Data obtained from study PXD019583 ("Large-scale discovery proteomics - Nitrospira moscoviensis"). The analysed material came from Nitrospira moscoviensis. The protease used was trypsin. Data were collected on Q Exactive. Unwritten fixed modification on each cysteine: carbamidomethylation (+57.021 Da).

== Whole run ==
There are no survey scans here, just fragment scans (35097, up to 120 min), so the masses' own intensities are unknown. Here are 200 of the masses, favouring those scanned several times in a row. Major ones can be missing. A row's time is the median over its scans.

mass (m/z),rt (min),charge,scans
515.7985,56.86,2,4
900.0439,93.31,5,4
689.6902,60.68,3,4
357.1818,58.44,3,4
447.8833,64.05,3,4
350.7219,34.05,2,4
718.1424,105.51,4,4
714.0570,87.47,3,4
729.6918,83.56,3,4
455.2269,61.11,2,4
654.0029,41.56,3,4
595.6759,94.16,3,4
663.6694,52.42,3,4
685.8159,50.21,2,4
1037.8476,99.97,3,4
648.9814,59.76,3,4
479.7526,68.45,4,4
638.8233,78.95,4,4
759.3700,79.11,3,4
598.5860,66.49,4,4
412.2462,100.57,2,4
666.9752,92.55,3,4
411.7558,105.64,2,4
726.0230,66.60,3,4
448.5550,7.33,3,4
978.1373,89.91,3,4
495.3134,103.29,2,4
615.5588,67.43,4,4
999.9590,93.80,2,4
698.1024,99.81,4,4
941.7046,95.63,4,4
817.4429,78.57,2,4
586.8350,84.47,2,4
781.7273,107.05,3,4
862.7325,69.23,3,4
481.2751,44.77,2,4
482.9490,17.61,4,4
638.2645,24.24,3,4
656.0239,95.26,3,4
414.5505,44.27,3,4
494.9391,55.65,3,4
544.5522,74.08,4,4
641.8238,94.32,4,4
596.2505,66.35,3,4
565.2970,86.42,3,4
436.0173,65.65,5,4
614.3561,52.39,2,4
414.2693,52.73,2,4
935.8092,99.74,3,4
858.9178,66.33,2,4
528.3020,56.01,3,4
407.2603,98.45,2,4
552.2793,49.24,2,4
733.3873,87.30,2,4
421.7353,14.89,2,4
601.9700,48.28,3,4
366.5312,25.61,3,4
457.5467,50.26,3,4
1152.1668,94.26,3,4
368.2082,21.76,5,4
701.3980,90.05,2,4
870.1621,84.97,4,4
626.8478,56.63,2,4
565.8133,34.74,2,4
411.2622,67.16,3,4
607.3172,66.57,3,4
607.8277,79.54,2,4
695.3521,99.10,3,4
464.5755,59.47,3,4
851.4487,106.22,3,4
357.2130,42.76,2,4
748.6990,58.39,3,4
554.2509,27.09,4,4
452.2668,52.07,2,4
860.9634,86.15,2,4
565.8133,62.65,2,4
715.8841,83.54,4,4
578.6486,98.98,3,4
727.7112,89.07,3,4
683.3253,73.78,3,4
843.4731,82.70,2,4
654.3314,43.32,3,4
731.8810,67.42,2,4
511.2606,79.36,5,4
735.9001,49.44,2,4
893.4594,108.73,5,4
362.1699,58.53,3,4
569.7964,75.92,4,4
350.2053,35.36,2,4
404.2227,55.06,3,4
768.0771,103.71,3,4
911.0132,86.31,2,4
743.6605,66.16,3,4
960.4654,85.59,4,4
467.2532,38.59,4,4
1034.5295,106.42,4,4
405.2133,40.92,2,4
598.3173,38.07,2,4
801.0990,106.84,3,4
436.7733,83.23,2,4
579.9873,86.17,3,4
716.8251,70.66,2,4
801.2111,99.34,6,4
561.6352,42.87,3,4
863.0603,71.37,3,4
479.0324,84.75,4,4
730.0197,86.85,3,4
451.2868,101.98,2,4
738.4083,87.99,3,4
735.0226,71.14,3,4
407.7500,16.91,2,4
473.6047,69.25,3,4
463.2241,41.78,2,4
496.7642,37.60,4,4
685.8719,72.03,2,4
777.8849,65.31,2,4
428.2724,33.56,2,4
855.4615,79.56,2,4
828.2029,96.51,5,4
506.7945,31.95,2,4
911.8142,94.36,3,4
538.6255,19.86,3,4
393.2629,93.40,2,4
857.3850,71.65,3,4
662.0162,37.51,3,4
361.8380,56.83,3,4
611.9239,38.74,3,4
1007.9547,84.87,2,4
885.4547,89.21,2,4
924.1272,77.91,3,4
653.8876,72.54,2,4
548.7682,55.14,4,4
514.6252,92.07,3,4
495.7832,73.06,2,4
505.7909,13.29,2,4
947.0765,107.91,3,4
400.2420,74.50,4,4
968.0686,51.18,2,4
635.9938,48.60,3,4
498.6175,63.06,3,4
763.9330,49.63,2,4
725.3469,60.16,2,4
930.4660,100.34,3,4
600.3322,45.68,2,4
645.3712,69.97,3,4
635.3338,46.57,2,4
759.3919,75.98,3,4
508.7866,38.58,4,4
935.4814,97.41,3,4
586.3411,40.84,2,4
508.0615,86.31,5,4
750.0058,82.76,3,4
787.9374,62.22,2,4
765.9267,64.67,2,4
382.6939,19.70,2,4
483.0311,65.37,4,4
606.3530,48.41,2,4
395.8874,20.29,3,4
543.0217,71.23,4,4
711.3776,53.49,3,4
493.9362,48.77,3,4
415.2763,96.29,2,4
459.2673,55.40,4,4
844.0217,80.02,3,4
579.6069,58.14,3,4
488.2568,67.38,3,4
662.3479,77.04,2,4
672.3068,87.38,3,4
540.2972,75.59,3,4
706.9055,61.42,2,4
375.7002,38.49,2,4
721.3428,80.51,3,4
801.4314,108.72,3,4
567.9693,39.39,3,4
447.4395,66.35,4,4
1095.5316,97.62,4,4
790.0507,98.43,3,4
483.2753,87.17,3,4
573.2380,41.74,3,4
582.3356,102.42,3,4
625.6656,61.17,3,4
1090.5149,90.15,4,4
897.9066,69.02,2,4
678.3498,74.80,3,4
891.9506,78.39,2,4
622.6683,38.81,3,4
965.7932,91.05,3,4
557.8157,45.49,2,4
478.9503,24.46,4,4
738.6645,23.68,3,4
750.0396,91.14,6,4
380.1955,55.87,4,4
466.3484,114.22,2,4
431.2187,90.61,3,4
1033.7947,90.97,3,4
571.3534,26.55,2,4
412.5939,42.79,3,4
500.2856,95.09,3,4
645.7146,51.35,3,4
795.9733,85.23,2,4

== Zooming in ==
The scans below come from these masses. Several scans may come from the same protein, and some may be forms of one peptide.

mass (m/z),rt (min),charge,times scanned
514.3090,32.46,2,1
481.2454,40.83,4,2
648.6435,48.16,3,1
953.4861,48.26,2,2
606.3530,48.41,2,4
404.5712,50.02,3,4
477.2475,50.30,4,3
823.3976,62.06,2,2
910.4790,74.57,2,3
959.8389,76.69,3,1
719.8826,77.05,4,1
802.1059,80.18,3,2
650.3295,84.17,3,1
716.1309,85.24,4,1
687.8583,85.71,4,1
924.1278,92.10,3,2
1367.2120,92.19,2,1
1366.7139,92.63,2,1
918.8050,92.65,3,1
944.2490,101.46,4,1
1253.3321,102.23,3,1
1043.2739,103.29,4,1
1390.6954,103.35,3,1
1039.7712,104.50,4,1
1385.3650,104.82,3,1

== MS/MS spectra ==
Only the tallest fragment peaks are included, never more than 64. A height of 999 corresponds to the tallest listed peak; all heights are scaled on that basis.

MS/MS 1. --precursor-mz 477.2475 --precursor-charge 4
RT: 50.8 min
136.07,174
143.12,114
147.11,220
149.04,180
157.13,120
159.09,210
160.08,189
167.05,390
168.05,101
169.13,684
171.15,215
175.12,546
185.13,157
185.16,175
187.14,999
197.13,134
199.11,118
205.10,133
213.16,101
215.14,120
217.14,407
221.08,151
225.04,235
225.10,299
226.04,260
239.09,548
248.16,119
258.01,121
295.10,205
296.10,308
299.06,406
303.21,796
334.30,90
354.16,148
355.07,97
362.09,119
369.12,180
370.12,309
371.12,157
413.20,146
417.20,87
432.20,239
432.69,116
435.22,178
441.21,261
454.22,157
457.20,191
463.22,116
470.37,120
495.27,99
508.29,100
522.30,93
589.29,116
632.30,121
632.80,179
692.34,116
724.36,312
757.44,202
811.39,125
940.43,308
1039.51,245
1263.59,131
Interpreted peaks: {"y1": 175.12, "y2": 303.21, "y6": 811.39, "y7": 940.43, "y8": 1039.51, "y10": 1263.59, "y10(2+)": 632.30, "y12(2+)": 724.36, "a2": 217.14, "immonium Y": 136.07, "y10(2+) M+1": 632.80}
Best hit: IMTIAISHVEYETDKR
Certainty: 0.90
Protein: Elongation factor Tu (tufB, A0A0K2G9S8)

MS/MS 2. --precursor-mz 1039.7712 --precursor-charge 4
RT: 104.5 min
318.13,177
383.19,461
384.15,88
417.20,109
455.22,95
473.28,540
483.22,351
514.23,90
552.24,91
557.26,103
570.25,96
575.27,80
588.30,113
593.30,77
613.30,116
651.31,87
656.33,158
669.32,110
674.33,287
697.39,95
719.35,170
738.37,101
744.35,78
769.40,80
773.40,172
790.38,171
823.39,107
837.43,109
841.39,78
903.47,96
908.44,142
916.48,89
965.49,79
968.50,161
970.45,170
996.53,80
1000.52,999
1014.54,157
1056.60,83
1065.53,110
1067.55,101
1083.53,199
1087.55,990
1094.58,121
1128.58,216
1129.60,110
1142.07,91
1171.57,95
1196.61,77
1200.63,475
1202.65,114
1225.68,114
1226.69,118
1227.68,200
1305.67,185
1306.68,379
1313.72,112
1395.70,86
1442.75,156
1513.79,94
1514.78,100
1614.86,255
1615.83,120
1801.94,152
Interpreted peaks: {"y4": 473.28, "y5": 588.30, "y6": 719.35, "y7": 790.38, "y8": 903.47, "y9": 1000.52, "y10": 1087.55, "y11": 1200.63, "y12": 1313.72, "y13": 1442.75, "y14": 1513.79, "y15": 1614.86, "y22(2+)": 1142.07, "b3": 318.13, "b4": 417.20, "b6": 575.27, "b7": 674.33, "b8": 773.40, "b10": 1014.54, "b11": 1128.58, "b6-18": 557.26, "b7-18": 656.33, "b10-18": 996.53, "int(PGVE)": 383.19, "int(PGDN)": 384.15, "int(PGDNV)": 483.22, "int(PGVEM)": 514.23, "int(PGDNVS)": 570.25, "int(PGVEMV)": 613.30}
Best hit: TTDVTGVVQLNPGVEMVMPGDNVSVTAELISPIAMDQGLR via the M+2 peak
Certainty: 0.85
Close rivals: TTDVTGVVQLNPGVEMVMPGDN[Deamidated]VSVTAELISPIAMDQGLR via the M+1 peak (0.10)
The extra dalton could be deamidation or an isotope peak.
Protein: Elongation factor Tu (tufB, A0A0K2G9S8)

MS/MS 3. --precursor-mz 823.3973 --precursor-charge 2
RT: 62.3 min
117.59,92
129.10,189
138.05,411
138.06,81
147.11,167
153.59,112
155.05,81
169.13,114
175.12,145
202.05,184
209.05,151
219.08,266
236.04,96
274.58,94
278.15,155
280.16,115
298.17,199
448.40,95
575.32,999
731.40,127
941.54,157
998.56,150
Interpreted peaks: {"y1": 147.11, "y2": 278.15, "y5": 575.32, "y7": 731.40, "y9": 941.54, "y10": 998.56, "b2": 219.08, "y1-18": 129.10, "int(PSI-18)": 280.16, "int(PSI)": 298.17}
Best hit: AM[Oxidation]EGDQGPLGVPSIMK
Certainty: 0.90
Protein: Elongation factor Tu (tufB, A0A0K2G9S8)

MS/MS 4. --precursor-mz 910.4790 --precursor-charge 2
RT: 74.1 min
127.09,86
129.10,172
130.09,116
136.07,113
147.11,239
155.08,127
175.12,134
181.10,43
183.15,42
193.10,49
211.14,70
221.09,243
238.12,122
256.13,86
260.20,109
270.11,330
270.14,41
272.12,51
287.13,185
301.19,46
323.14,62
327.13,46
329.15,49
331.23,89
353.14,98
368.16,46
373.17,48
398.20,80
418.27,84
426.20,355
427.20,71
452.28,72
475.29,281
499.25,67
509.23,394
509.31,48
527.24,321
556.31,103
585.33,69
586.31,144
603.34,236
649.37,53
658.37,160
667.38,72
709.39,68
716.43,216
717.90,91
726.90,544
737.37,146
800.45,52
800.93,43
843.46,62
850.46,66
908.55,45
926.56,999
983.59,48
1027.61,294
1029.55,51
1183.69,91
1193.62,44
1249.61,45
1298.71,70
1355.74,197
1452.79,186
Interpreted peaks: {"y1": 147.11, "y2": 260.20, "y3": 331.23, "y4": 418.27, "y5": 475.29, "y6": 603.34, "y7": 716.43, "y9": 926.56, "y10": 1027.61, "y11": 1183.69, "y12": 1298.71, "y13": 1355.74, "y14": 1452.79, "y14(2+)": 726.90, "b2": 221.09, "b3": 368.16, "y1-18": 129.10, "y1-17": 130.09, "y6-18": 585.33, "y6-17": 586.31, "y9-18": 908.55, "y14-18(2+)": 717.90, "a2": 193.10, "int(PG-28)": 127.09, "int(PG)": 155.08, "int(PI-28)": 183.15, "int(PI)": 211.14, "int(PGD)": 270.11, "int(DK[Formyl])": 272.12, "int(GDK[Formyl])": 329.15, "int(DK[Formyl]T)": 373.17, "int(PGDK[Formyl])": 426.20, "int(PIIQ)": 452.28, "int(PIIQG)": 509.31, "int(PGDK[Formyl]T)": 527.24, "immonium Y": 136.07}
Best hit: YGFPGDK[Formyl]TPIIQGSALK
Certainty: 0.90
Protein: Elongation factor Tu (tufB, A0A0K2G9S8)

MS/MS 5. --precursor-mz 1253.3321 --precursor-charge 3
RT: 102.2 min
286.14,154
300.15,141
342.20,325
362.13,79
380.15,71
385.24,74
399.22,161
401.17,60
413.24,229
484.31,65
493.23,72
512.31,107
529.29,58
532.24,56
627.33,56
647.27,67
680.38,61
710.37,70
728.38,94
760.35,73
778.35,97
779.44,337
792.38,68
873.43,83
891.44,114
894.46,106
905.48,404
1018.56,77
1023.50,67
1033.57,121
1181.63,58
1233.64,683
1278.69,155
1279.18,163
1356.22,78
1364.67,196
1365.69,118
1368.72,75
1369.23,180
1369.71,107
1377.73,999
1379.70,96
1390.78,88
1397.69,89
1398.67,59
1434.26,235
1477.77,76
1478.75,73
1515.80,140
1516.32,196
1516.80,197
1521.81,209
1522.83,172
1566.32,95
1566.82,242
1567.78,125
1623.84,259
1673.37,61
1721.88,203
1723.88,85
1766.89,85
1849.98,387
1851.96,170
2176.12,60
Interpreted peaks: {"y6": 680.38, "y7": 779.44, "y8": 894.46, "y9": 1023.50, "y11": 1233.64, "y12": 1364.67, "y13": 1477.77, "y15": 1721.88, "y16": 1849.98, "y22(2+)": 1278.69, "y24(2+)": 1377.73, "y25(2+)": 1434.26, "y26(2+)": 1515.80, "y27(2+)": 1566.32, "y28(2+)": 1623.84, "y29(2+)": 1673.37, "b3": 342.20, "b4": 413.24, "b5": 512.31, "b6": 627.33, "b7": 728.38, "b8": 891.44, "y24-18(2+)": 1368.72, "y24-17(2+)": 1369.23, "b7-18": 710.37, "b8-18": 873.43, "b14-17": 1566.82, "a4": 385.24, "a5": 484.31, "int(DAV)": 286.14, "int(LDA)": 300.15, "int(DTY-18)": 362.13, "int(DTY)": 380.15, "int(LDAV)": 399.22, "int(DAVD)": 401.17, "int(DTYI)": 493.23}
Best hit: LLDAVDTYIPTPQRPIDKPFLMPIEDVFTISGR
Certainty: 0.99
Protein: Elongation factor Tu (tufB, A0A0K2G9S8)

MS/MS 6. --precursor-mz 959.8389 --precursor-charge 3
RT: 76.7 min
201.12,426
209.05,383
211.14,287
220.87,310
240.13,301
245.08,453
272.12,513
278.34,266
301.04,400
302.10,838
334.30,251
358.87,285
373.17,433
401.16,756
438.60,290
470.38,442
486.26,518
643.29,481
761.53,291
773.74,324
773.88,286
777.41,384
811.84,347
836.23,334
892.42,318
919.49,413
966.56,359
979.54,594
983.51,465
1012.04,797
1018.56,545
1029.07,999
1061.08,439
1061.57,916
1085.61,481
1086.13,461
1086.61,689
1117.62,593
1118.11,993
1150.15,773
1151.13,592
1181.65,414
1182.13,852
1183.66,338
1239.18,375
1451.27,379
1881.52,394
Interpreted peaks: {"y8": 983.51, "y18(2+)": 1012.04, "y19(2+)": 1061.57, "y20(2+)": 1118.11, "y22(2+)": 1239.18, "b3": 272.12, "b4": 401.16, "b6": 643.29, "b11": 1181.65, "a4": 373.17, "int(GDE)": 302.10}
Best hit: VGDEIEIVGLRPTQ[Deamidated]STVVTGVEM[Oxidation]FRK
Certainty: 0.55
Close rivals: VGDEIEIVGLRPTQSTVVTGVEM[Oxidation]FRK via the M+1 peak (0.20)
The extra dalton could be deamidation or an isotope peak.
Protein: Elongation factor Tu (tufB, A0A0K2G9S8), if the peptide is right

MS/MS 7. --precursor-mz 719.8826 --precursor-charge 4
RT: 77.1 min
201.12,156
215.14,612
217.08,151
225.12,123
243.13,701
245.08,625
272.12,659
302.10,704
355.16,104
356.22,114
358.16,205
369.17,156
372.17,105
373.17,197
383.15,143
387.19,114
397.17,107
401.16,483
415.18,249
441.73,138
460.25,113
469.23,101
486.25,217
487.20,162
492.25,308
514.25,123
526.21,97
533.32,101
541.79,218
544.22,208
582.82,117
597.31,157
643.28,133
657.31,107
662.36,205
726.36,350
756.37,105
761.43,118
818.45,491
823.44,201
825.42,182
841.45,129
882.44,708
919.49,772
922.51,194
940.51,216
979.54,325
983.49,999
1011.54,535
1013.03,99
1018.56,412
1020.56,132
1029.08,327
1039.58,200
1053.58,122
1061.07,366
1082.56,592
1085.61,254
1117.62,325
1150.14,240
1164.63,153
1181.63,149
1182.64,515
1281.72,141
Interpreted peaks: {"y4": 597.31, "y5": 726.36, "y6": 825.42, "y7": 882.44, "y7(2+)": 441.73, "y8": 983.49, "y8(2+)": 492.25, "y9": 1082.56, "y9(2+)": 541.79, "y18(2+)": 1011.54, "y19(2+)": 1061.07, "y20(2+)": 1117.62, "b3": 272.12, "b4": 401.16, "b5": 514.25, "b6": 643.28, "b7": 756.37, "b11": 1181.63, "y4-64": 533.32, "y5-64": 662.36, "y6-64": 761.43, "y7-64": 818.45, "y8-64": 919.49, "y8-64(2+)": 460.25, "y9-64": 1018.56, "y18-64(2+)": 979.54, "y19-64(2+)": 1029.08, "y20-64(2+)": 1085.61, "b4-18": 383.15, "b11-17": 1164.63, "b11-17(2+)": 582.82, "a4": 373.17, "a5": 486.25, "int(GDE)": 302.10, "int(IEI)": 356.22, "int(DEI)": 358.16, "int(EIE)": 372.17, "int(TGVE)": 387.19, "int(GDEI)": 415.18, "int(DEIE)": 487.20}
Best hit: VGDEIEIVGLRPTQSTVVTGVEM[Oxidation]FRK
Certainty: 0.99
Protein: Elongation factor Tu (tufB, A0A0K2G9S8)

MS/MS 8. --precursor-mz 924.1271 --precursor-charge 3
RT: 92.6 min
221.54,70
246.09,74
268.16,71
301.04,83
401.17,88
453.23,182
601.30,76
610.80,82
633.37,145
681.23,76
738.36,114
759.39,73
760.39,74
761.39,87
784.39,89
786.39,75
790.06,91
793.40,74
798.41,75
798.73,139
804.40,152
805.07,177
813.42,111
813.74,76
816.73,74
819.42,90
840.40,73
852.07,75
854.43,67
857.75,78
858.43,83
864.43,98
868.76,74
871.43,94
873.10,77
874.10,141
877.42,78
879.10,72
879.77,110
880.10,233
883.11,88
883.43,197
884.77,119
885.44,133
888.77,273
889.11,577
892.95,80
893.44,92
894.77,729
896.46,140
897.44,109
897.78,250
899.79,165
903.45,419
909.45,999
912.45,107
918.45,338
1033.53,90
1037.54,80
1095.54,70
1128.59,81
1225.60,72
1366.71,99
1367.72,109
Interpreted peaks: {"y3": 453.23, "y6": 738.36, "y9": 1037.54, "y11": 1225.60, "y15(2+)": 854.43, "b4": 401.17, "b6": 681.23, "b11-18(2+)": 601.30, "precursor-17(3+)": 918.45}
Best hit: VGDEIEIVGLRPTQSTVVTGVEMFR, carrying a calcium ion in place of two protons (+37.947 Da) at an undetermined site
Certainty: 0.40
Protein: Elongation factor Tu (tufB, A0A0K2G9S8), if the peptide is right

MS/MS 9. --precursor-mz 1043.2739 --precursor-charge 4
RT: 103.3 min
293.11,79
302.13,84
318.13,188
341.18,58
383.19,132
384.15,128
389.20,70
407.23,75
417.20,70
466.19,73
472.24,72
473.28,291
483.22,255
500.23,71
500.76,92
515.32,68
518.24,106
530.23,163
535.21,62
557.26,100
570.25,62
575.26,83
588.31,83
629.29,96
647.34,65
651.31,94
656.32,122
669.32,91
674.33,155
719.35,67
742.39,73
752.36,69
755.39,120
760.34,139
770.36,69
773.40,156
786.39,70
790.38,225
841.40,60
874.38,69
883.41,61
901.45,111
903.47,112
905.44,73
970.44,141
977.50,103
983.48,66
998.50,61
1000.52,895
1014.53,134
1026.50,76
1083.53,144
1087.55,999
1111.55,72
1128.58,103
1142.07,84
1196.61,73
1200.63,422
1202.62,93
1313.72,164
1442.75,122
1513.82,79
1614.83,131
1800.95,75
Interpreted peaks: {"y4": 473.28, "y5": 588.31, "y6": 719.35, "y7": 790.38, "y8": 903.47, "y9": 1000.52, "y9(2+)": 500.76, "y10": 1087.55, "y11": 1200.63, "y12": 1313.72, "y13": 1442.75, "y14": 1513.82, "y15": 1614.83, "y17": 1800.95, "y22(2+)": 1142.07, "b3": 318.13, "b4": 417.20, "b5": 518.24, "b6": 575.26, "b7": 674.33, "b8": 773.40, "b9": 901.45, "b10": 1014.53, "b11": 1128.58, "y9-17": 983.48, "b5-18": 500.23, "b6-18": 557.26, "b7-18": 656.32, "b8-18": 755.39, "b11-17": 1111.55, "a4": 389.20, "int(TAE)": 302.13, "int(PGVE)": 383.19, "int(PGDN)": 384.15, "int(PGDNV)": 483.22, "int(PGDNVS)": 570.25}
Best hit: TTDVTGVVQLNPGVEMVM[Oxidation]PGDNVSVTAELISPIAMDQGLR
Certainty: 0.50
Close rivals: TTDVTGVVQLNPGVEM[Oxidation]VMPGDNVSVTAELISPIAMDQGLR (0.50)
The doubt is over which residue is modified.
Protein: Elongation factor Tu (tufB, A0A0K2G9S8)

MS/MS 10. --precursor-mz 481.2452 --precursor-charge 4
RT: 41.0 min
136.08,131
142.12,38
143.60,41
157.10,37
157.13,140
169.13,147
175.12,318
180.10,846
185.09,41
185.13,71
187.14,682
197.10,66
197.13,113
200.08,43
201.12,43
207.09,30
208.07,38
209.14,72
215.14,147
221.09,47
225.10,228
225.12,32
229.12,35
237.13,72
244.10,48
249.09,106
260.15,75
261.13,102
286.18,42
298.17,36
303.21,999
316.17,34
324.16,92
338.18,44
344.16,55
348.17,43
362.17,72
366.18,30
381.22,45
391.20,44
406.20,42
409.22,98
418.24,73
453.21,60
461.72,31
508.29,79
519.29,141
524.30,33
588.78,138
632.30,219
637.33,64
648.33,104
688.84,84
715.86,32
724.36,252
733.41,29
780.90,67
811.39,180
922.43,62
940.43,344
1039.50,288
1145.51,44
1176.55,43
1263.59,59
Relative to scan 1, the neutral mass is about 15.99 Da heavier. Shared peaks include scan 1's y1, y2, y6, y7, y8, y10, y10(2+) and y12(2+).
Interpreted peaks: {"y1": 175.12, "y2": 303.21, "y3": 418.24, "y4": 519.29, "y4(2+)": 260.15, "y5": 648.33, "y6": 811.39, "y6(2+)": 406.20, "y7": 940.43, "y8": 1039.50, "y9": 1176.55, "y9(2+)": 588.78, "y10": 1263.59, "y10(2+)": 632.30, "y11(2+)": 688.84, "y12(2+)": 724.36, "y13(2+)": 780.90, "b2": 261.13, "b3": 362.17, "y2-17(2+)": 143.60, "y7-18": 922.43, "y7-18(2+)": 461.72, "b2-64": 197.13, "b3-64": 298.17, "b3-18": 344.16, "int(IA-28)": 157.13, "int(IA)": 185.13, "int(TI-28)": 187.14, "int(SH-28)": 197.10, "int(IS)": 201.12, "int(SH-18)": 207.09, "int(HV-28)": 209.14, "int(TI)": 215.14, "int(M[Oxidation]T-28)": 221.09, "int(SH)": 225.10, "int(VE)": 229.12, "int(HV)": 237.13, "int(M[Oxidation]T)": 249.09, "int(SHV)": 324.16, "int(ISH)": 338.18, "int(HVE-18)": 348.17, "int(HVE)": 366.18, "int(AISH)": 409.22, "int(SHVE)": 453.21, "immonium Y": 136.08}
Best hit: IM[Oxidation]TIAISHVEYETDKR
Certainty: 0.99
Protein: Elongation factor Tu (tufB, A0A0K2G9S8)

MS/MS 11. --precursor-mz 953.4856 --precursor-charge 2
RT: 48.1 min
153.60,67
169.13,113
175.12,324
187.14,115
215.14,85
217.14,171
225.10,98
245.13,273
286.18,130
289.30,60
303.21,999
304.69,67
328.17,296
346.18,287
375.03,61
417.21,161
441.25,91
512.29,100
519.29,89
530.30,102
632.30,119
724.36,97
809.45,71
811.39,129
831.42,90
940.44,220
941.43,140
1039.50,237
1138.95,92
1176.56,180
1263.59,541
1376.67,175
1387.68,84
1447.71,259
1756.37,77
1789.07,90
Same neutral mass as scan 1, in a different charge state, but 3 min earlier. Recurring here: scan 1's y1, y2, y6, y7, y8, y10, y10(2+) and y12(2+).
Interpreted peaks: {"y1": 175.12, "y2": 303.21, "y4": 519.29, "y6": 811.39, "y7": 940.44, "y8": 1039.50, "y9": 1176.56, "y10": 1263.59, "y10(2+)": 632.30, "y11": 1376.67, "y12": 1447.71, "y12(2+)": 724.36, "y14(2+)": 831.42, "b2": 245.13, "b3": 346.18, "b5": 530.30, "b12": 1387.68, "b3-18": 328.17, "b4-18": 441.25, "b5-18": 512.29, "a2": 217.14, "int(TI-28)": 187.14, "int(TI)": 215.14, "int(SH)": 225.10, "int(TIA)": 286.18, "int(MTIA)": 417.21}
Best hit: IMTIAISHVEYETDKR
Certainty: 0.99
Protein: Elongation factor Tu (tufB, A0A0K2G9S8)

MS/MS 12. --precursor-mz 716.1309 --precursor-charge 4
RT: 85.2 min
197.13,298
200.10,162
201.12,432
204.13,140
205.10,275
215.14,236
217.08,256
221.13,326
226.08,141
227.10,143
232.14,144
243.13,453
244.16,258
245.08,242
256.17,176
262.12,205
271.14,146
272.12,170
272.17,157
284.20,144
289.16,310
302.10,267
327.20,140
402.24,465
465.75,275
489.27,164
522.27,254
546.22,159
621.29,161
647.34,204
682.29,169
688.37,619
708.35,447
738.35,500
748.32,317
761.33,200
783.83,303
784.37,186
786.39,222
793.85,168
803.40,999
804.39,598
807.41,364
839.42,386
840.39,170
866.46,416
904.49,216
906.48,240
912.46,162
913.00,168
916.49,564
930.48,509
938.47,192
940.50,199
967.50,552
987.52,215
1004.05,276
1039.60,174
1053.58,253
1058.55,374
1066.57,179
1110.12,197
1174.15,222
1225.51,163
Against scan 7, this peptide measures about 15.01 Da lighter. Recurring here: that scan's b3. Shifted by that mass, divided by the ion's charge: scan 7's y18(2+) to 1004.05, y19(2+) to 1053.58, y20(2+) to 1110.12.
Interpreted peaks: {"y7": 866.46, "y8": 967.50, "y9": 1066.57, "y18(2+)": 1004.05, "y19(2+)": 1053.58, "y20(2+)": 1110.12, "b3": 272.12, "b9": 912.46, "b7-18": 738.35}
Best hit: VGDEIEIVGLRPTQ[Deamidated]STVVTGVEMFRK
Certainty: 0.70
Close rivals: VGDEIEIVGLRPTQSTVVTGVEMFRK via the M+1 peak (0.05)
The extra dalton could be deamidation or an isotope peak.
Protein: Elongation factor Tu (tufB, A0A0K2G9S8), if the peptide is right

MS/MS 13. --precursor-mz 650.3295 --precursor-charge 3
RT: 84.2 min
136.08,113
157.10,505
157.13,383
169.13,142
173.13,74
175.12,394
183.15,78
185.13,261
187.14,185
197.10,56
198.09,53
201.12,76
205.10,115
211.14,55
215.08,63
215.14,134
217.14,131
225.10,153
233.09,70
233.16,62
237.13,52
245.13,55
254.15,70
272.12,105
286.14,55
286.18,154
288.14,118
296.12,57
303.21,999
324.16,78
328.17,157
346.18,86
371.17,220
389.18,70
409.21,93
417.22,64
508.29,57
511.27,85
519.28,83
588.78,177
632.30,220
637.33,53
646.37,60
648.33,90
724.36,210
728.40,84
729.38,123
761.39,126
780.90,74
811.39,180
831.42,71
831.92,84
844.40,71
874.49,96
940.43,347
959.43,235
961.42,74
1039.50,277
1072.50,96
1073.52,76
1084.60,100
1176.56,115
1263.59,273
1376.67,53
Relative to scan 1, the neutral mass is about 43.01 Da heavier. Shared peaks include scan 1's y1, y2, y6, y7, y8, y10, y10(2+) and y12(2+).
Interpreted peaks: {"y1": 175.12, "y2": 303.21, "y4": 519.28, "y5": 648.33, "y6": 811.39, "y7": 940.43, "y8": 1039.50, "y9": 1176.56, "y9(2+)": 588.78, "y10": 1263.59, "y10(2+)": 632.30, "y11": 1376.67, "y12(2+)": 724.36, "y13(2+)": 780.90, "y14(2+)": 831.42, "b1": 157.10, "b2": 288.14, "b3": 389.18, "b3-18": 371.17, "int(IA-28)": 157.13, "int(IS-28)": 173.13, "int(IA)": 185.13, "int(TI-28)": 187.14, "int(SH-28)": 197.10, "int(IS)": 201.12, "int(MT-28)": 205.10, "int(MT-18)": 215.08, "int(TI)": 215.14, "int(SH)": 225.10, "int(MT)": 233.09, "int(HV)": 237.13, "int(TIA)": 286.18, "int(SHV)": 324.16, "int(MTI-18)": 328.17, "int(MTI)": 346.18, "int(AISH)": 409.21, "int(MTIA)": 417.22, "immonium Y": 136.08, "y14(2+) M+1": 831.92}
Best hit: [Carbamyl]-IMTIAISHVEYETDKR
Certainty: 0.85
Protein: Elongation factor Tu (tufB, A0A0K2G9S8)

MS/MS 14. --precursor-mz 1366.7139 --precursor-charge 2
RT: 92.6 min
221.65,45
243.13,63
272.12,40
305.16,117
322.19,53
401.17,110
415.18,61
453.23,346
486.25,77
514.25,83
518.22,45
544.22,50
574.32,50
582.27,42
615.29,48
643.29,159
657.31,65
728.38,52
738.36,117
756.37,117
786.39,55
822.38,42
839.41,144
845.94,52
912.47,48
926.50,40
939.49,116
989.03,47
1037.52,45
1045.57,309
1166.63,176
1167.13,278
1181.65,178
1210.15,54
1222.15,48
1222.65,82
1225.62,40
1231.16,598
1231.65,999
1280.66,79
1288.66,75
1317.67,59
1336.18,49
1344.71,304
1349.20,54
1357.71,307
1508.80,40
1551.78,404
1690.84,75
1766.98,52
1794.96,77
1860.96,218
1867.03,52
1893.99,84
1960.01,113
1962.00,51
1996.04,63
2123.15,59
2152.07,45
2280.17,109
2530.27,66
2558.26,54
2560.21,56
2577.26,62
Against scan 7, the neutral mass is about 144.09 Da lighter. Recurring here: scan 7's b3, b4, b5, b6, b7 and b11. Moved by the same mass, divided by the ion's charge: scan 7's y4 to 453.23 (y3 here), y5 to 582.27 (y4 here), y7 to 738.36 (y6 here), y8 to 839.41 (y7 here), y18(2+) to 939.49 (y17(2+) here).
Interpreted peaks: {"y2": 322.19, "y3": 453.23, "y4": 582.27, "y6": 738.36, "y7": 839.41, "y11": 1225.62, "y14": 1551.78, "y17(2+)": 939.49, "y18(2+)": 989.03, "y19(2+)": 1045.57, "y21(2+)": 1166.63, "y22(2+)": 1231.16, "y23(2+)": 1288.66, "b3": 272.12, "b4": 401.17, "b5": 514.25, "b6": 643.29, "b7": 756.37, "b9": 912.47, "b11": 1181.65, "b17": 1794.96, "b18": 1893.99, "b22": 2280.17, "y2-17": 305.16, "y7-17": 822.38, "y15-17": 1690.84, "y15-17(2+)": 845.94, "y17-17": 1860.96, "y18-17": 1960.01, "y22-18(2+)": 1222.15, "y22-17(2+)": 1222.65, "a5": 486.25, "a6": 615.29, "a7": 728.38, "precursor-18(2+)": 1357.71, "int(EI)": 243.13, "int(GDEI)": 415.18, "y21(2+) M+1": 1167.13, "y22(2+) M+1": 1231.65}
Best hit: VGDEIEIVGLRPTQSTVVTGVEMFR
Certainty: 0.99
Protein: Elongation factor Tu (tufB, A0A0K2G9S8)

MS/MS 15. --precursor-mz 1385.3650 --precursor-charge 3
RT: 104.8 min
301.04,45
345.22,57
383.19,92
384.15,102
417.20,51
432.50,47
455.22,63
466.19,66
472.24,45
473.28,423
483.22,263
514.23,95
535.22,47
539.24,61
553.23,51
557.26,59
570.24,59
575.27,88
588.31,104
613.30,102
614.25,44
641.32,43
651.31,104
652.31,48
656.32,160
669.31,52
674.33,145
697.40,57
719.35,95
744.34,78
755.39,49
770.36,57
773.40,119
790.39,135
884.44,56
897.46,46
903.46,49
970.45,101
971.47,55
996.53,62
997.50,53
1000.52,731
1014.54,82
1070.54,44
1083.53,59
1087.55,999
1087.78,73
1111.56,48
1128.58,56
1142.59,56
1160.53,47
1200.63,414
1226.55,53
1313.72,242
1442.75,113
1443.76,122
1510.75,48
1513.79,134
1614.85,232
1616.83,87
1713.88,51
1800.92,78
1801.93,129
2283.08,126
Interpreted peaks: {"y3": 345.22, "y4": 473.28, "y5": 588.31, "y6": 719.35, "y7": 790.39, "y8": 903.46, "y9": 1000.52, "y10": 1087.55, "y11": 1200.63, "y12": 1313.72, "y13": 1442.75, "y14": 1513.79, "y15": 1614.85, "y16": 1713.88, "y17": 1800.92, "b4": 417.20, "b6": 575.27, "b7": 674.33, "b8": 773.40, "b10": 1014.54, "b11": 1128.58, "b15": 1510.75, "y10-17": 1070.54, "b6-18": 557.26, "b7-18": 656.32, "b8-18": 755.39, "b9-17": 884.44, "b10-18": 996.53, "b10-17": 997.50, "b11-17": 1111.56, "int(PGVE)": 383.19, "int(PGDN)": 384.15, "int(PGDNV)": 483.22, "int(PGVEM)": 514.23, "int(PGVEMV)": 613.30, "y13 M+1": 1443.76, "y17 M+1": 1801.93}
Best hit: TTDVTGVVQLNPGVEMVMPGDNVSVTAELISPIAMDQGLR
Certainty: 0.99
Protein: Elongation factor Tu (tufB, A0A0K2G9S8)

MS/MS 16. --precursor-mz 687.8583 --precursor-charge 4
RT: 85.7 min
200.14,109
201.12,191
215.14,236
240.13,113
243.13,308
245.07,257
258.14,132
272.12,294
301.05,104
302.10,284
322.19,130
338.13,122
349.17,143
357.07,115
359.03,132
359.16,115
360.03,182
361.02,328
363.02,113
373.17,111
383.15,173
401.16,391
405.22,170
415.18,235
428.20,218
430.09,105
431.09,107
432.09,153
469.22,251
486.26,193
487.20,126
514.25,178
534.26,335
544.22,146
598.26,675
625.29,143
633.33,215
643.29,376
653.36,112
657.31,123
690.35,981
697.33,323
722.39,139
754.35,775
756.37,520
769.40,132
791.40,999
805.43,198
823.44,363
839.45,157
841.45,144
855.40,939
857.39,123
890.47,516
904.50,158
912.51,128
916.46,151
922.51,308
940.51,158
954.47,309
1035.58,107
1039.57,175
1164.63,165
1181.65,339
Relative to scan 14, this peptide measures about 15.99 Da heavier. Shared peaks include that scan's b3, b4, b5, b6, b7, b11 and y2. Moved by the same mass: that scan's y3 to 469.22, y4 to 598.26, y6 to 754.35, y7 to 855.40.
Interpreted peaks: {"y2": 322.19, "y3": 469.22, "y4": 598.26, "y5": 697.33, "y5(2+)": 349.17, "y6": 754.35, "y7": 855.40, "y7(2+)": 428.20, "y8": 954.47, "b3": 272.12, "b4": 401.16, "b5": 514.25, "b6": 643.29, "b7": 756.37, "b11": 1181.65, "y3-64": 405.22, "y4-64": 534.26, "y5-64": 633.33, "y6-64": 690.35, "y7-64": 791.40, "y8-64": 890.47, "b4-18": 383.15, "b6-18": 625.29, "b11-17": 1164.63, "b16-18(2+)": 839.45, "a4": 373.17, "a5": 486.26, "int(TV)": 201.12, "int(EI-28)": 215.14, "int(VTG-18)": 240.13, "int(EI)": 243.13, "int(DE)": 245.07, "int(VTG)": 258.14, "int(GDE)": 302.10, "int(GDEI)": 415.18, "int(DEIE)": 487.20}
Best hit: VGDEIEIVGLRPTQSTVVTGVEM[Oxidation]FR
Certainty: 0.99
Protein: Elongation factor Tu (tufB, A0A0K2G9S8)

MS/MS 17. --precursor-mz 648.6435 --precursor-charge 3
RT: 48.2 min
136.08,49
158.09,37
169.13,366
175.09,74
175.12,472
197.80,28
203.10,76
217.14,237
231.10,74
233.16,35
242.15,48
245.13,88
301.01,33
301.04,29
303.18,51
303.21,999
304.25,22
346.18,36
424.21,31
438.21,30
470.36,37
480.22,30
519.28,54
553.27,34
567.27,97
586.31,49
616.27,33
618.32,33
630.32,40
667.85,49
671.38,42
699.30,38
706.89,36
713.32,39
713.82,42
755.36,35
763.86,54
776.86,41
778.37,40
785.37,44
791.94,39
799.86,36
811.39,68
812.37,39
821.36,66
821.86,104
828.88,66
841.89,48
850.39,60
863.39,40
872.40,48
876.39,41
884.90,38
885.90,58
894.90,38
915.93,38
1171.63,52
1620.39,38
Against scan 1, the neutral mass is about 37.95 Da heavier. Shared peaks include that scan's y1, y2 and y6.
Interpreted peaks: {"y1": 175.12, "y2": 303.21, "y4": 519.28, "y6": 811.39, "y13(2+)": 799.86, "y14(2+)": 850.39, "y15(2+)": 915.93, "b2": 245.13, "b3": 346.18, "b10(2+)": 567.27, "b12(2+)": 713.32, "b13(2+)": 763.86, "b14(2+)": 821.36, "y1-17": 158.09, "y5-18": 630.32, "y11-17(2+)": 699.30, "y14-17(2+)": 841.89, "b14-18(2+)": 812.37, "b15-18(2+)": 876.39, "a2": 217.14, "int(ET-28)": 203.10, "int(ET)": 231.10, "immonium Y": 136.08, "b12(2+) M+1": 713.82, "b14(2+) M+1": 821.86}
Best hit: IMTIAISHVEYETDKR and a calcium ion in place of two protons (+37.947 Da), position not fixed by the fragments
Certainty: 0.90
Protein: Elongation factor Tu (tufB, A0A0K2G9S8)

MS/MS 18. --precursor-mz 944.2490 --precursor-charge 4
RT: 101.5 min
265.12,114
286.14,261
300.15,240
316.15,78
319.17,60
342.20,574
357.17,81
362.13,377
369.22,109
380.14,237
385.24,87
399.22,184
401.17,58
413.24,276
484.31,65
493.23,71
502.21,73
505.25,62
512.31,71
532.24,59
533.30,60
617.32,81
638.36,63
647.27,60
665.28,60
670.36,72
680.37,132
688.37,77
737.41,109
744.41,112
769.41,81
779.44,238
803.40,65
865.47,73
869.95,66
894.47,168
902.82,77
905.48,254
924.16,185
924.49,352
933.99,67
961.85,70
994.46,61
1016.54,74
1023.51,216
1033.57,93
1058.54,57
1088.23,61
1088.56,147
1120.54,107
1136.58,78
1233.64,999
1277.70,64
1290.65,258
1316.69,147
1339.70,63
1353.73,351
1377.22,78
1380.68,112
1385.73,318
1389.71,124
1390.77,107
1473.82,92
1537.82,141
Compared with scan 5, the neutral mass is about 15.99 Da heavier. Shared peaks include that scan's b3, b4, b5, y6, y7, y8, y9 and y11. Moved by the same mass, divided by the ion's charge: that scan's y12 to 1380.68, y24(2+) to 1385.73.
Interpreted peaks: {"y3": 319.17, "y5": 533.30, "y6": 680.37, "y7": 779.44, "y8": 894.47, "y9": 1023.51, "y10": 1136.58, "y11": 1233.64, "y11(2+)": 617.32, "y12": 1380.68, "y24(2+)": 1385.73, "y24(3+)": 924.16, "y25(3+)": 961.85, "y28(3+)": 1088.23, "b3": 342.20, "b4": 413.24, "b5": 512.31, "y12-64": 1316.69, "y16-18(2+)": 924.49, "y24-64(2+)": 1353.73, "y24-17(2+)": 1377.22, "a4": 385.24, "a5": 484.31, "int(TY)": 265.12, "int(DAV)": 286.14, "int(LDA)": 300.15, "int(VDT)": 316.15, "int(DTY-18)": 362.13, "int(DTY)": 380.14, "int(LDAV)": 399.22, "int(DAVD)": 401.17, "int(DTYI)": 493.23, "int(PFLM[Oxidation])": 505.25, "y28(3+) M+1": 1088.56}
Best hit: LLDAVDTYIPTPQRPIDKPFLM[Oxidation]PIEDVFTISGR
Certainty: 0.90
Protein: Elongation factor Tu (tufB, A0A0K2G9S8)

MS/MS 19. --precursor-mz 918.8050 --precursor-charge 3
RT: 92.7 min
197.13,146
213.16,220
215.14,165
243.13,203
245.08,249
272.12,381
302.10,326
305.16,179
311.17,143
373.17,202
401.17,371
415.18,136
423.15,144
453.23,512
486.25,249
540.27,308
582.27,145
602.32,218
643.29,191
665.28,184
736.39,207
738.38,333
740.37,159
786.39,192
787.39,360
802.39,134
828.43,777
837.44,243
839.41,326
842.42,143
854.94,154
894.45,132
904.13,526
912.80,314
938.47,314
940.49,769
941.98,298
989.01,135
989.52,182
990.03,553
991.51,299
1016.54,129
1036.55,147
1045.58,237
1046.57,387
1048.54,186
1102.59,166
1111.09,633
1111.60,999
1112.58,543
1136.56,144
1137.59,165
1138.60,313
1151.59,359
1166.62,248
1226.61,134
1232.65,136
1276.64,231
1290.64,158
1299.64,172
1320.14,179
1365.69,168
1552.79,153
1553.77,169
Relative to scan 14, this peptide measures about 21.98 Da heavier. Shared peaks include scan 14's b3, y3, y4, y7, y18(2+), y19(2+) and y21(2+). Shifted by that mass, divided by the ion's charge: that scan's b4 to 423.15, b6 to 665.28, y23(2+) to 1299.64.
Interpreted peaks: {"y3": 453.23, "y4": 582.27, "y7": 839.41, "y8": 938.47, "y10": 1138.60, "y18(2+)": 989.01, "y19(2+)": 1045.58, "y21(2+)": 1166.62, "y22(3+)": 828.43, "y23(2+)": 1299.64, "b3": 272.12, "b4": 423.15, "b6": 665.28, "b11(2+)": 602.32, "b22(2+)": 1151.59, "b24(2+)": 1290.64, "y2-17": 305.16, "y19-18(2+)": 1036.55, "precursor-18(3+)": 912.80, "y18(2+) M+1": 989.52}
Best hit: VGDEIEIVGLRPTQSTVVTGVEMFR and a sodium ion in place of a proton (+21.982 Da), position not fixed by the fragments
Certainty: 0.90
Protein: Elongation factor Tu (tufB, A0A0K2G9S8)

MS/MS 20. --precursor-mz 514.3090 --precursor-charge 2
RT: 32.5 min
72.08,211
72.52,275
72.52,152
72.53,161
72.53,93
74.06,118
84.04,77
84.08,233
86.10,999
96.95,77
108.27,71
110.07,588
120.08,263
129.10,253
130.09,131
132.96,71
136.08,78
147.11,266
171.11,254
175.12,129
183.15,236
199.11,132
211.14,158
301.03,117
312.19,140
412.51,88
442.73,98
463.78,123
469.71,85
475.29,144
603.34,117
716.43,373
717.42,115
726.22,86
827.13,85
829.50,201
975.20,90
Relative to scan 4, this peptide measures about 792.34 Da lighter. Recurring here: that scan's y1, y5, y6 and y7.
Interpreted peaks: {"y1": 147.11, "y5": 475.29, "y6": 603.34, "y7": 716.43, "y8": 829.50, "y9(2+)": 463.78, "b2": 199.11, "b3": 312.19, "y1-18": 129.10, "y1-17": 130.09, "a1": 74.06, "a2": 171.11, "int(PI-28)": 183.15, "int(PI)": 211.14, "immonium Q-17": 84.04, "immonium K-17": 84.08, "immonium L/I": 86.10}
Best hit: TPIIQGSALK
Certainty: 0.99
Protein: Elongation factor Tu (tufB, A0A0K2G9S8)

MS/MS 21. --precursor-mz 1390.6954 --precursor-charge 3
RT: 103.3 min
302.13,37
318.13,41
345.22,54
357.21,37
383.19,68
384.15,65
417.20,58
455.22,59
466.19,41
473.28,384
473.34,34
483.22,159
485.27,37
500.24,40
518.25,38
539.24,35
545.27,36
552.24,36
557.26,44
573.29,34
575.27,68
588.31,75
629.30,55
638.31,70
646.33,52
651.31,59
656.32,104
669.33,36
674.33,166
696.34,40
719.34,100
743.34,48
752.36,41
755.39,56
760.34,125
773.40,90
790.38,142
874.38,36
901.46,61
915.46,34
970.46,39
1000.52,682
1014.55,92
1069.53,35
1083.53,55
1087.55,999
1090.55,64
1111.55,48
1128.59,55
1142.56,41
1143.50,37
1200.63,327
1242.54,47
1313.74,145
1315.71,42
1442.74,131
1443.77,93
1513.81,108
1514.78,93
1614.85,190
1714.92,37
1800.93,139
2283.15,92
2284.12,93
Relative to scan 15, this peptide measures about 15.99 Da heavier. Shared peaks include that scan's y7, y9, y10, y11, y12, y14, y15 and y17.
Interpreted peaks: {"y3": 345.22, "y4": 473.28, "y5": 588.31, "y6": 719.34, "y7": 790.38, "y9": 1000.52, "y10": 1087.55, "y11": 1200.63, "y12": 1313.74, "y14": 1513.81, "y15": 1614.85, "y17": 1800.93, "y22": 2283.15, "b3": 318.13, "b4": 417.20, "b5": 518.25, "b6": 575.27, "b7": 674.33, "b8": 773.40, "b9": 901.46, "b10": 1014.55, "b11": 1128.59, "y10-18": 1069.53, "b5-18": 500.24, "b6-18": 557.26, "b7-18": 656.32, "b8-18": 755.39, "b11-17": 1111.55, "int(TAE)": 302.13, "int(VTGV)": 357.21, "int(PGVE)": 383.19, "int(PGDN)": 384.15, "int(PGDNV)": 483.22}
Best hit: TTDVTGVVQLNPGVEMVM[Oxidation]PGDNVSVTAELISPIAMDQGLR
Certainty: 0.55
Close rivals: TTDVTGVVQLNPGVEM[Oxidation]VMPGDNVSVTAELISPIAMDQGLR (0.40)
The doubt is over which residue is modified.
Protein: Elongation factor Tu (tufB, A0A0K2G9S8)

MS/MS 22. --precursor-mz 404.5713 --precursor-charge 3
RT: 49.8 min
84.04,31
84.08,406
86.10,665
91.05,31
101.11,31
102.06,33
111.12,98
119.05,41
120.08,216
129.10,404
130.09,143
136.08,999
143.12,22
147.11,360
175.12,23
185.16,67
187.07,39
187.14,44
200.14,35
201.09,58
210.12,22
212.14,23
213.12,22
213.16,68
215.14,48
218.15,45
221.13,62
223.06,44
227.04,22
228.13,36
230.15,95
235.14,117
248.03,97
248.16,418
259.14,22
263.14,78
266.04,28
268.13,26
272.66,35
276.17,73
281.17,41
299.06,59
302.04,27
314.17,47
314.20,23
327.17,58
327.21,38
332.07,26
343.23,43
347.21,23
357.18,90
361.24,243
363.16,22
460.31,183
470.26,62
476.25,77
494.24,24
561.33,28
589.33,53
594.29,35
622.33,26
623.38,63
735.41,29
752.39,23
Interpreted peaks: {"y1": 147.11, "y2": 248.16, "y3": 361.24, "y4": 460.31, "y5": 623.38, "b2": 276.17, "b3": 347.21, "b4": 476.25, "b5": 589.33, "b6": 752.39, "y1-18": 129.10, "y1-17": 130.09, "y2-18": 230.15, "y3-18": 343.23, "b2-17": 259.14, "a5": 561.33, "int(VL-28)": 185.16, "int(LT-28)": 187.14, "int(KA)": 200.14, "int(AE)": 201.09, "int(VL)": 213.16, "int(LT)": 215.14, "int(YV-28)": 235.14, "int(YV)": 263.14, "int(AEI)": 314.17, "int(VLT)": 314.20, "immonium E-18": 84.04, "immonium K-17": 84.08, "immonium L/I": 86.10, "immonium K": 101.11, "immonium E": 102.06, "immonium F": 120.08, "immonium Y": 136.08}
Best hit: FKAEIYVLTK
Certainty: 0.99
Protein: Elongation factor Tu (tufB, A0A0K2G9S8)

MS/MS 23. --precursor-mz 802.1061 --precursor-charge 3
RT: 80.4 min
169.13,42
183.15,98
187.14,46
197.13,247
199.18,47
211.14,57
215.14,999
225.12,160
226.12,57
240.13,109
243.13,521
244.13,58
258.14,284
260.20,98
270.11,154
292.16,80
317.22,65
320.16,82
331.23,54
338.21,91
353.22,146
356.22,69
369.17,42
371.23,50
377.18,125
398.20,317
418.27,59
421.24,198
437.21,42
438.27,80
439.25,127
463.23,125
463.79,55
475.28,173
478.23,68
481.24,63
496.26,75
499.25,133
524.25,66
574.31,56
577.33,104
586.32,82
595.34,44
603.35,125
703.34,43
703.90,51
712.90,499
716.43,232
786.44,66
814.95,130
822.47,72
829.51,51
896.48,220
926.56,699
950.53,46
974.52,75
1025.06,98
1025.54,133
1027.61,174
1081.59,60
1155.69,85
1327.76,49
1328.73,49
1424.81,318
Relative to scan 4, this peptide measures about 584.35 Da heavier. Recurring here: that scan's y2, y3, y4, y5, y6, y7, y9 and y10.
Interpreted peaks: {"y2": 260.20, "y3": 331.23, "y4": 418.27, "y5": 475.28, "y6": 603.35, "y7": 716.43, "y8": 829.51, "y9": 926.56, "y9(2+)": 463.79, "y10": 1027.61, "y11": 1155.69, "y13": 1327.76, "y14": 1424.81, "y14(2+)": 712.90, "y15(2+)": 786.44, "y16(2+)": 814.95, "y17(2+)": 896.48, "y18(2+)": 974.52, "y19(2+)": 1025.06, "y20(2+)": 1081.59, "b2": 243.13, "b3": 356.22, "y6-17": 586.32, "y14-18(2+)": 703.90, "b2-18": 225.12, "b3-18": 338.21, "b4-18": 439.25, "b5-18": 595.34, "a2": 215.14, "int(PI-28)": 183.15, "int(PI)": 211.14, "int(TK[Formyl]-18)": 240.13, "int(TK[Formyl])": 258.14, "int(PGD)": 270.11, "int(K[Formyl]Y-28)": 292.16, "int(K[Formyl]Y)": 320.16, "int(LTK[Formyl]-18)": 353.22, "int(LTK[Formyl])": 371.23, "int(K[Formyl]YG)": 377.18, "int(PGDK)": 398.20, "int(TK[Formyl]YG)": 478.23, "int(PGDKT)": 499.25, "int(K[Formyl]YGF)": 524.25}
Best hit: ELLTK[Formyl]YGFPGDKTPIIQGSALK
Certainty: 0.90
Protein: Elongation factor Tu (tufB, A0A0K2G9S8)

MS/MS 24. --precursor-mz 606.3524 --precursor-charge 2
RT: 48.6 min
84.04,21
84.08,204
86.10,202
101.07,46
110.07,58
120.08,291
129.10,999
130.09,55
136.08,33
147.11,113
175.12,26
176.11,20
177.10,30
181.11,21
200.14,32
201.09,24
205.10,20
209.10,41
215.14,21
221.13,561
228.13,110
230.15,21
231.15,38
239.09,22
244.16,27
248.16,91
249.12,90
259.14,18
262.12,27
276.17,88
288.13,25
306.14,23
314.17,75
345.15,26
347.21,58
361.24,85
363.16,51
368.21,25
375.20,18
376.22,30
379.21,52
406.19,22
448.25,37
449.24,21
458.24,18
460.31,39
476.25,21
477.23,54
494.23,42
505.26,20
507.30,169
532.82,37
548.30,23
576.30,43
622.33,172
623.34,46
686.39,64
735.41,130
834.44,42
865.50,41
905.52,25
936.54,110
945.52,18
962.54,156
Same neutral mass as scan 22, at another charge. The peaks in common include scan 22's b2, b3, b4, y1, y2, y3 and y4.
Interpreted peaks: {"y1": 147.11, "y2": 248.16, "y3": 361.24, "y4": 460.31, "y7": 865.50, "y8": 936.54, "y9(2+)": 532.82, "b2": 276.17, "b3": 347.21, "b4": 476.25, "y1-18": 129.10, "y1-17": 130.09, "y2-18": 230.15, "b2-17": 259.14, "b7-17": 834.44, "a4": 448.25, "int(AEI)": 314.17, "int(IYV)": 376.22, "int(EIY)": 406.19, "int(EIYV)": 505.26, "immonium E-18": 84.04, "immonium K-17": 84.08, "immonium L/I": 86.10, "immonium F": 120.08, "immonium Y": 136.08}
Best hit: FKAEIYVLTK
Certainty: 0.99
Protein: Elongation factor Tu (tufB, A0A0K2G9S8)

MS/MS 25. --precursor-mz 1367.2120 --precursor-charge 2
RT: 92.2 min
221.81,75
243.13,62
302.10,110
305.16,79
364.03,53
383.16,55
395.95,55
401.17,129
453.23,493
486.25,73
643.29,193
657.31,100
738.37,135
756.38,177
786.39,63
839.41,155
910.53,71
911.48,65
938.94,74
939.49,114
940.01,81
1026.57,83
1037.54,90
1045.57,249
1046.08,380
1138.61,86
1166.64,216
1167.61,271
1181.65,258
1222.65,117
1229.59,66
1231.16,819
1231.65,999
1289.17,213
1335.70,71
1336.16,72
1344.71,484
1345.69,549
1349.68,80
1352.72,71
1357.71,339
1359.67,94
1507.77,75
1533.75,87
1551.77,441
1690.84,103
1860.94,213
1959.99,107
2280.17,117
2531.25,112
Interpreted peaks: {"y3": 453.23, "y6": 738.37, "y7": 839.41, "y9": 1037.54, "y10": 1138.61, "y14": 1551.77, "y17(2+)": 939.49, "y19(2+)": 1045.57, "y21(2+)": 1166.64, "y22(2+)": 1231.16, "b4": 401.17, "b6": 643.29, "b7": 756.38, "b11": 1181.65, "b20(2+)": 1026.57, "b22": 2280.17, "y2-17": 305.16, "y14-18": 1533.75, "y15-17": 1690.84, "y17-17": 1860.94, "y22-17(2+)": 1222.65, "b4-18": 383.16, "precursor-18(2+)": 1357.71, "int(EI)": 243.13, "int(GDE)": 302.10, "y19(2+) M+1": 1046.08}
Best hit: VGDEIEIVGLRPTQSTVVTGVEMFR via the M+1 peak
Certainty: 0.99
Protein: Elongation factor Tu (tufB, A0A0K2G9S8)

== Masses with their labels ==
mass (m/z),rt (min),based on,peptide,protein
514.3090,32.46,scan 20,TPIIQGSALK,tufB
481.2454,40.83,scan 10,IM[Oxidation]TIAISHVEYETDKR,tufB
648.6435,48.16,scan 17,"IMTIAISHVEYETDKR, carrying a calcium ion in place of two protons (+37.947 Da) at an undetermined site",tufB
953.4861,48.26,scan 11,IMTIAISHVEYETDKR,tufB
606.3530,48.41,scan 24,FKAEIYVLTK,tufB
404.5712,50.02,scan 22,FKAEIYVLTK,tufB
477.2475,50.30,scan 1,IMTIAISHVEYETDKR,tufB
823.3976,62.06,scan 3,AM[Oxidation]EGDQGPLGVPSIMK,tufB
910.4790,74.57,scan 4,YGFPGDK[Formyl]TPIIQGSALK,tufB
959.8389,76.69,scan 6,VGDEIEIVGLRPTQ[Deamidated]STVVTGVEM[Oxidation]FRK (uncertain),"tufB, if the peptide is right"
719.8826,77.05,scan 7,VGDEIEIVGLRPTQSTVVTGVEM[Oxidation]FRK,tufB
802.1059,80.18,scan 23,ELLTK[Formyl]YGFPGDKTPIIQGSALK,tufB
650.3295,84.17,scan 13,[Carbamyl]-IMTIAISHVEYETDKR,tufB
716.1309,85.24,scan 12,VGDEIEIVGLRPTQ[Deamidated]STVVTGVEMFRK (uncertain),"tufB, if the peptide is right"
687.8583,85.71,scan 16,VGDEIEIVGLRPTQSTVVTGVEM[Oxidation]FR,tufB
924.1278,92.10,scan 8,VGDEIEIVGLRPTQSTVVTGVEMFR with a calcium ion in place of two protons (+37.947 Da) (unlocalised) (only a guess),"tufB, if the peptide is right"
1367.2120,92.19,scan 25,VGDEIEIVGLRPTQSTVVTGVEMFR via the M+1 peak,tufB
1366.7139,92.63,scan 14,VGDEIEIVGLRPTQSTVVTGVEMFR,tufB
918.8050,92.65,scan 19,"VGDEIEIVGLRPTQSTVVTGVEMFR plus a sodium ion in place of a proton (+21.982 Da), site not determined",tufB
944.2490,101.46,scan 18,LLDAVDTYIPTPQRPIDKPFLM[Oxidation]PIEDVFTISGR,tufB
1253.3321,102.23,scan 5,LLDAVDTYIPTPQRPIDKPFLMPIEDVFTISGR,tufB
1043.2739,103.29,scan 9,TTDVTGVVQLNPGVEMVM[Oxidation]PGDNVSVTAELISPIAMDQGLR (site uncertain),tufB
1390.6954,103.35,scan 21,TTDVTGVVQLNPGVEMVM[Oxidation]PGDNVSVTAELISPIAMDQGLR (site uncertain),tufB
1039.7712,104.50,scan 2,TTDVTGVVQLNPGVEMVMPGDNVSVTAELISPIAMDQGLR via the M+2 peak,tufB
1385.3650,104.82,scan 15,TTDVTGVVQLNPGVEMVMPGDNVSVTAELISPIAMDQGLR,tufB

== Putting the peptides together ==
- Scans 1, 2, 3, 4, 5, 7, 9, 10, 11, 13, 14, 15, 16, 17, 18, 19, 20, 21, 22, 23, 24 and 25: 10 peptides of Elongation factor Tu (tufB, A0A0K2G9S8). These scans cover residues 65-80, 161-231, 246-271, 312-321 and 342-381 of its 401 residues. Scans 6, 8 and 12 may belong here too.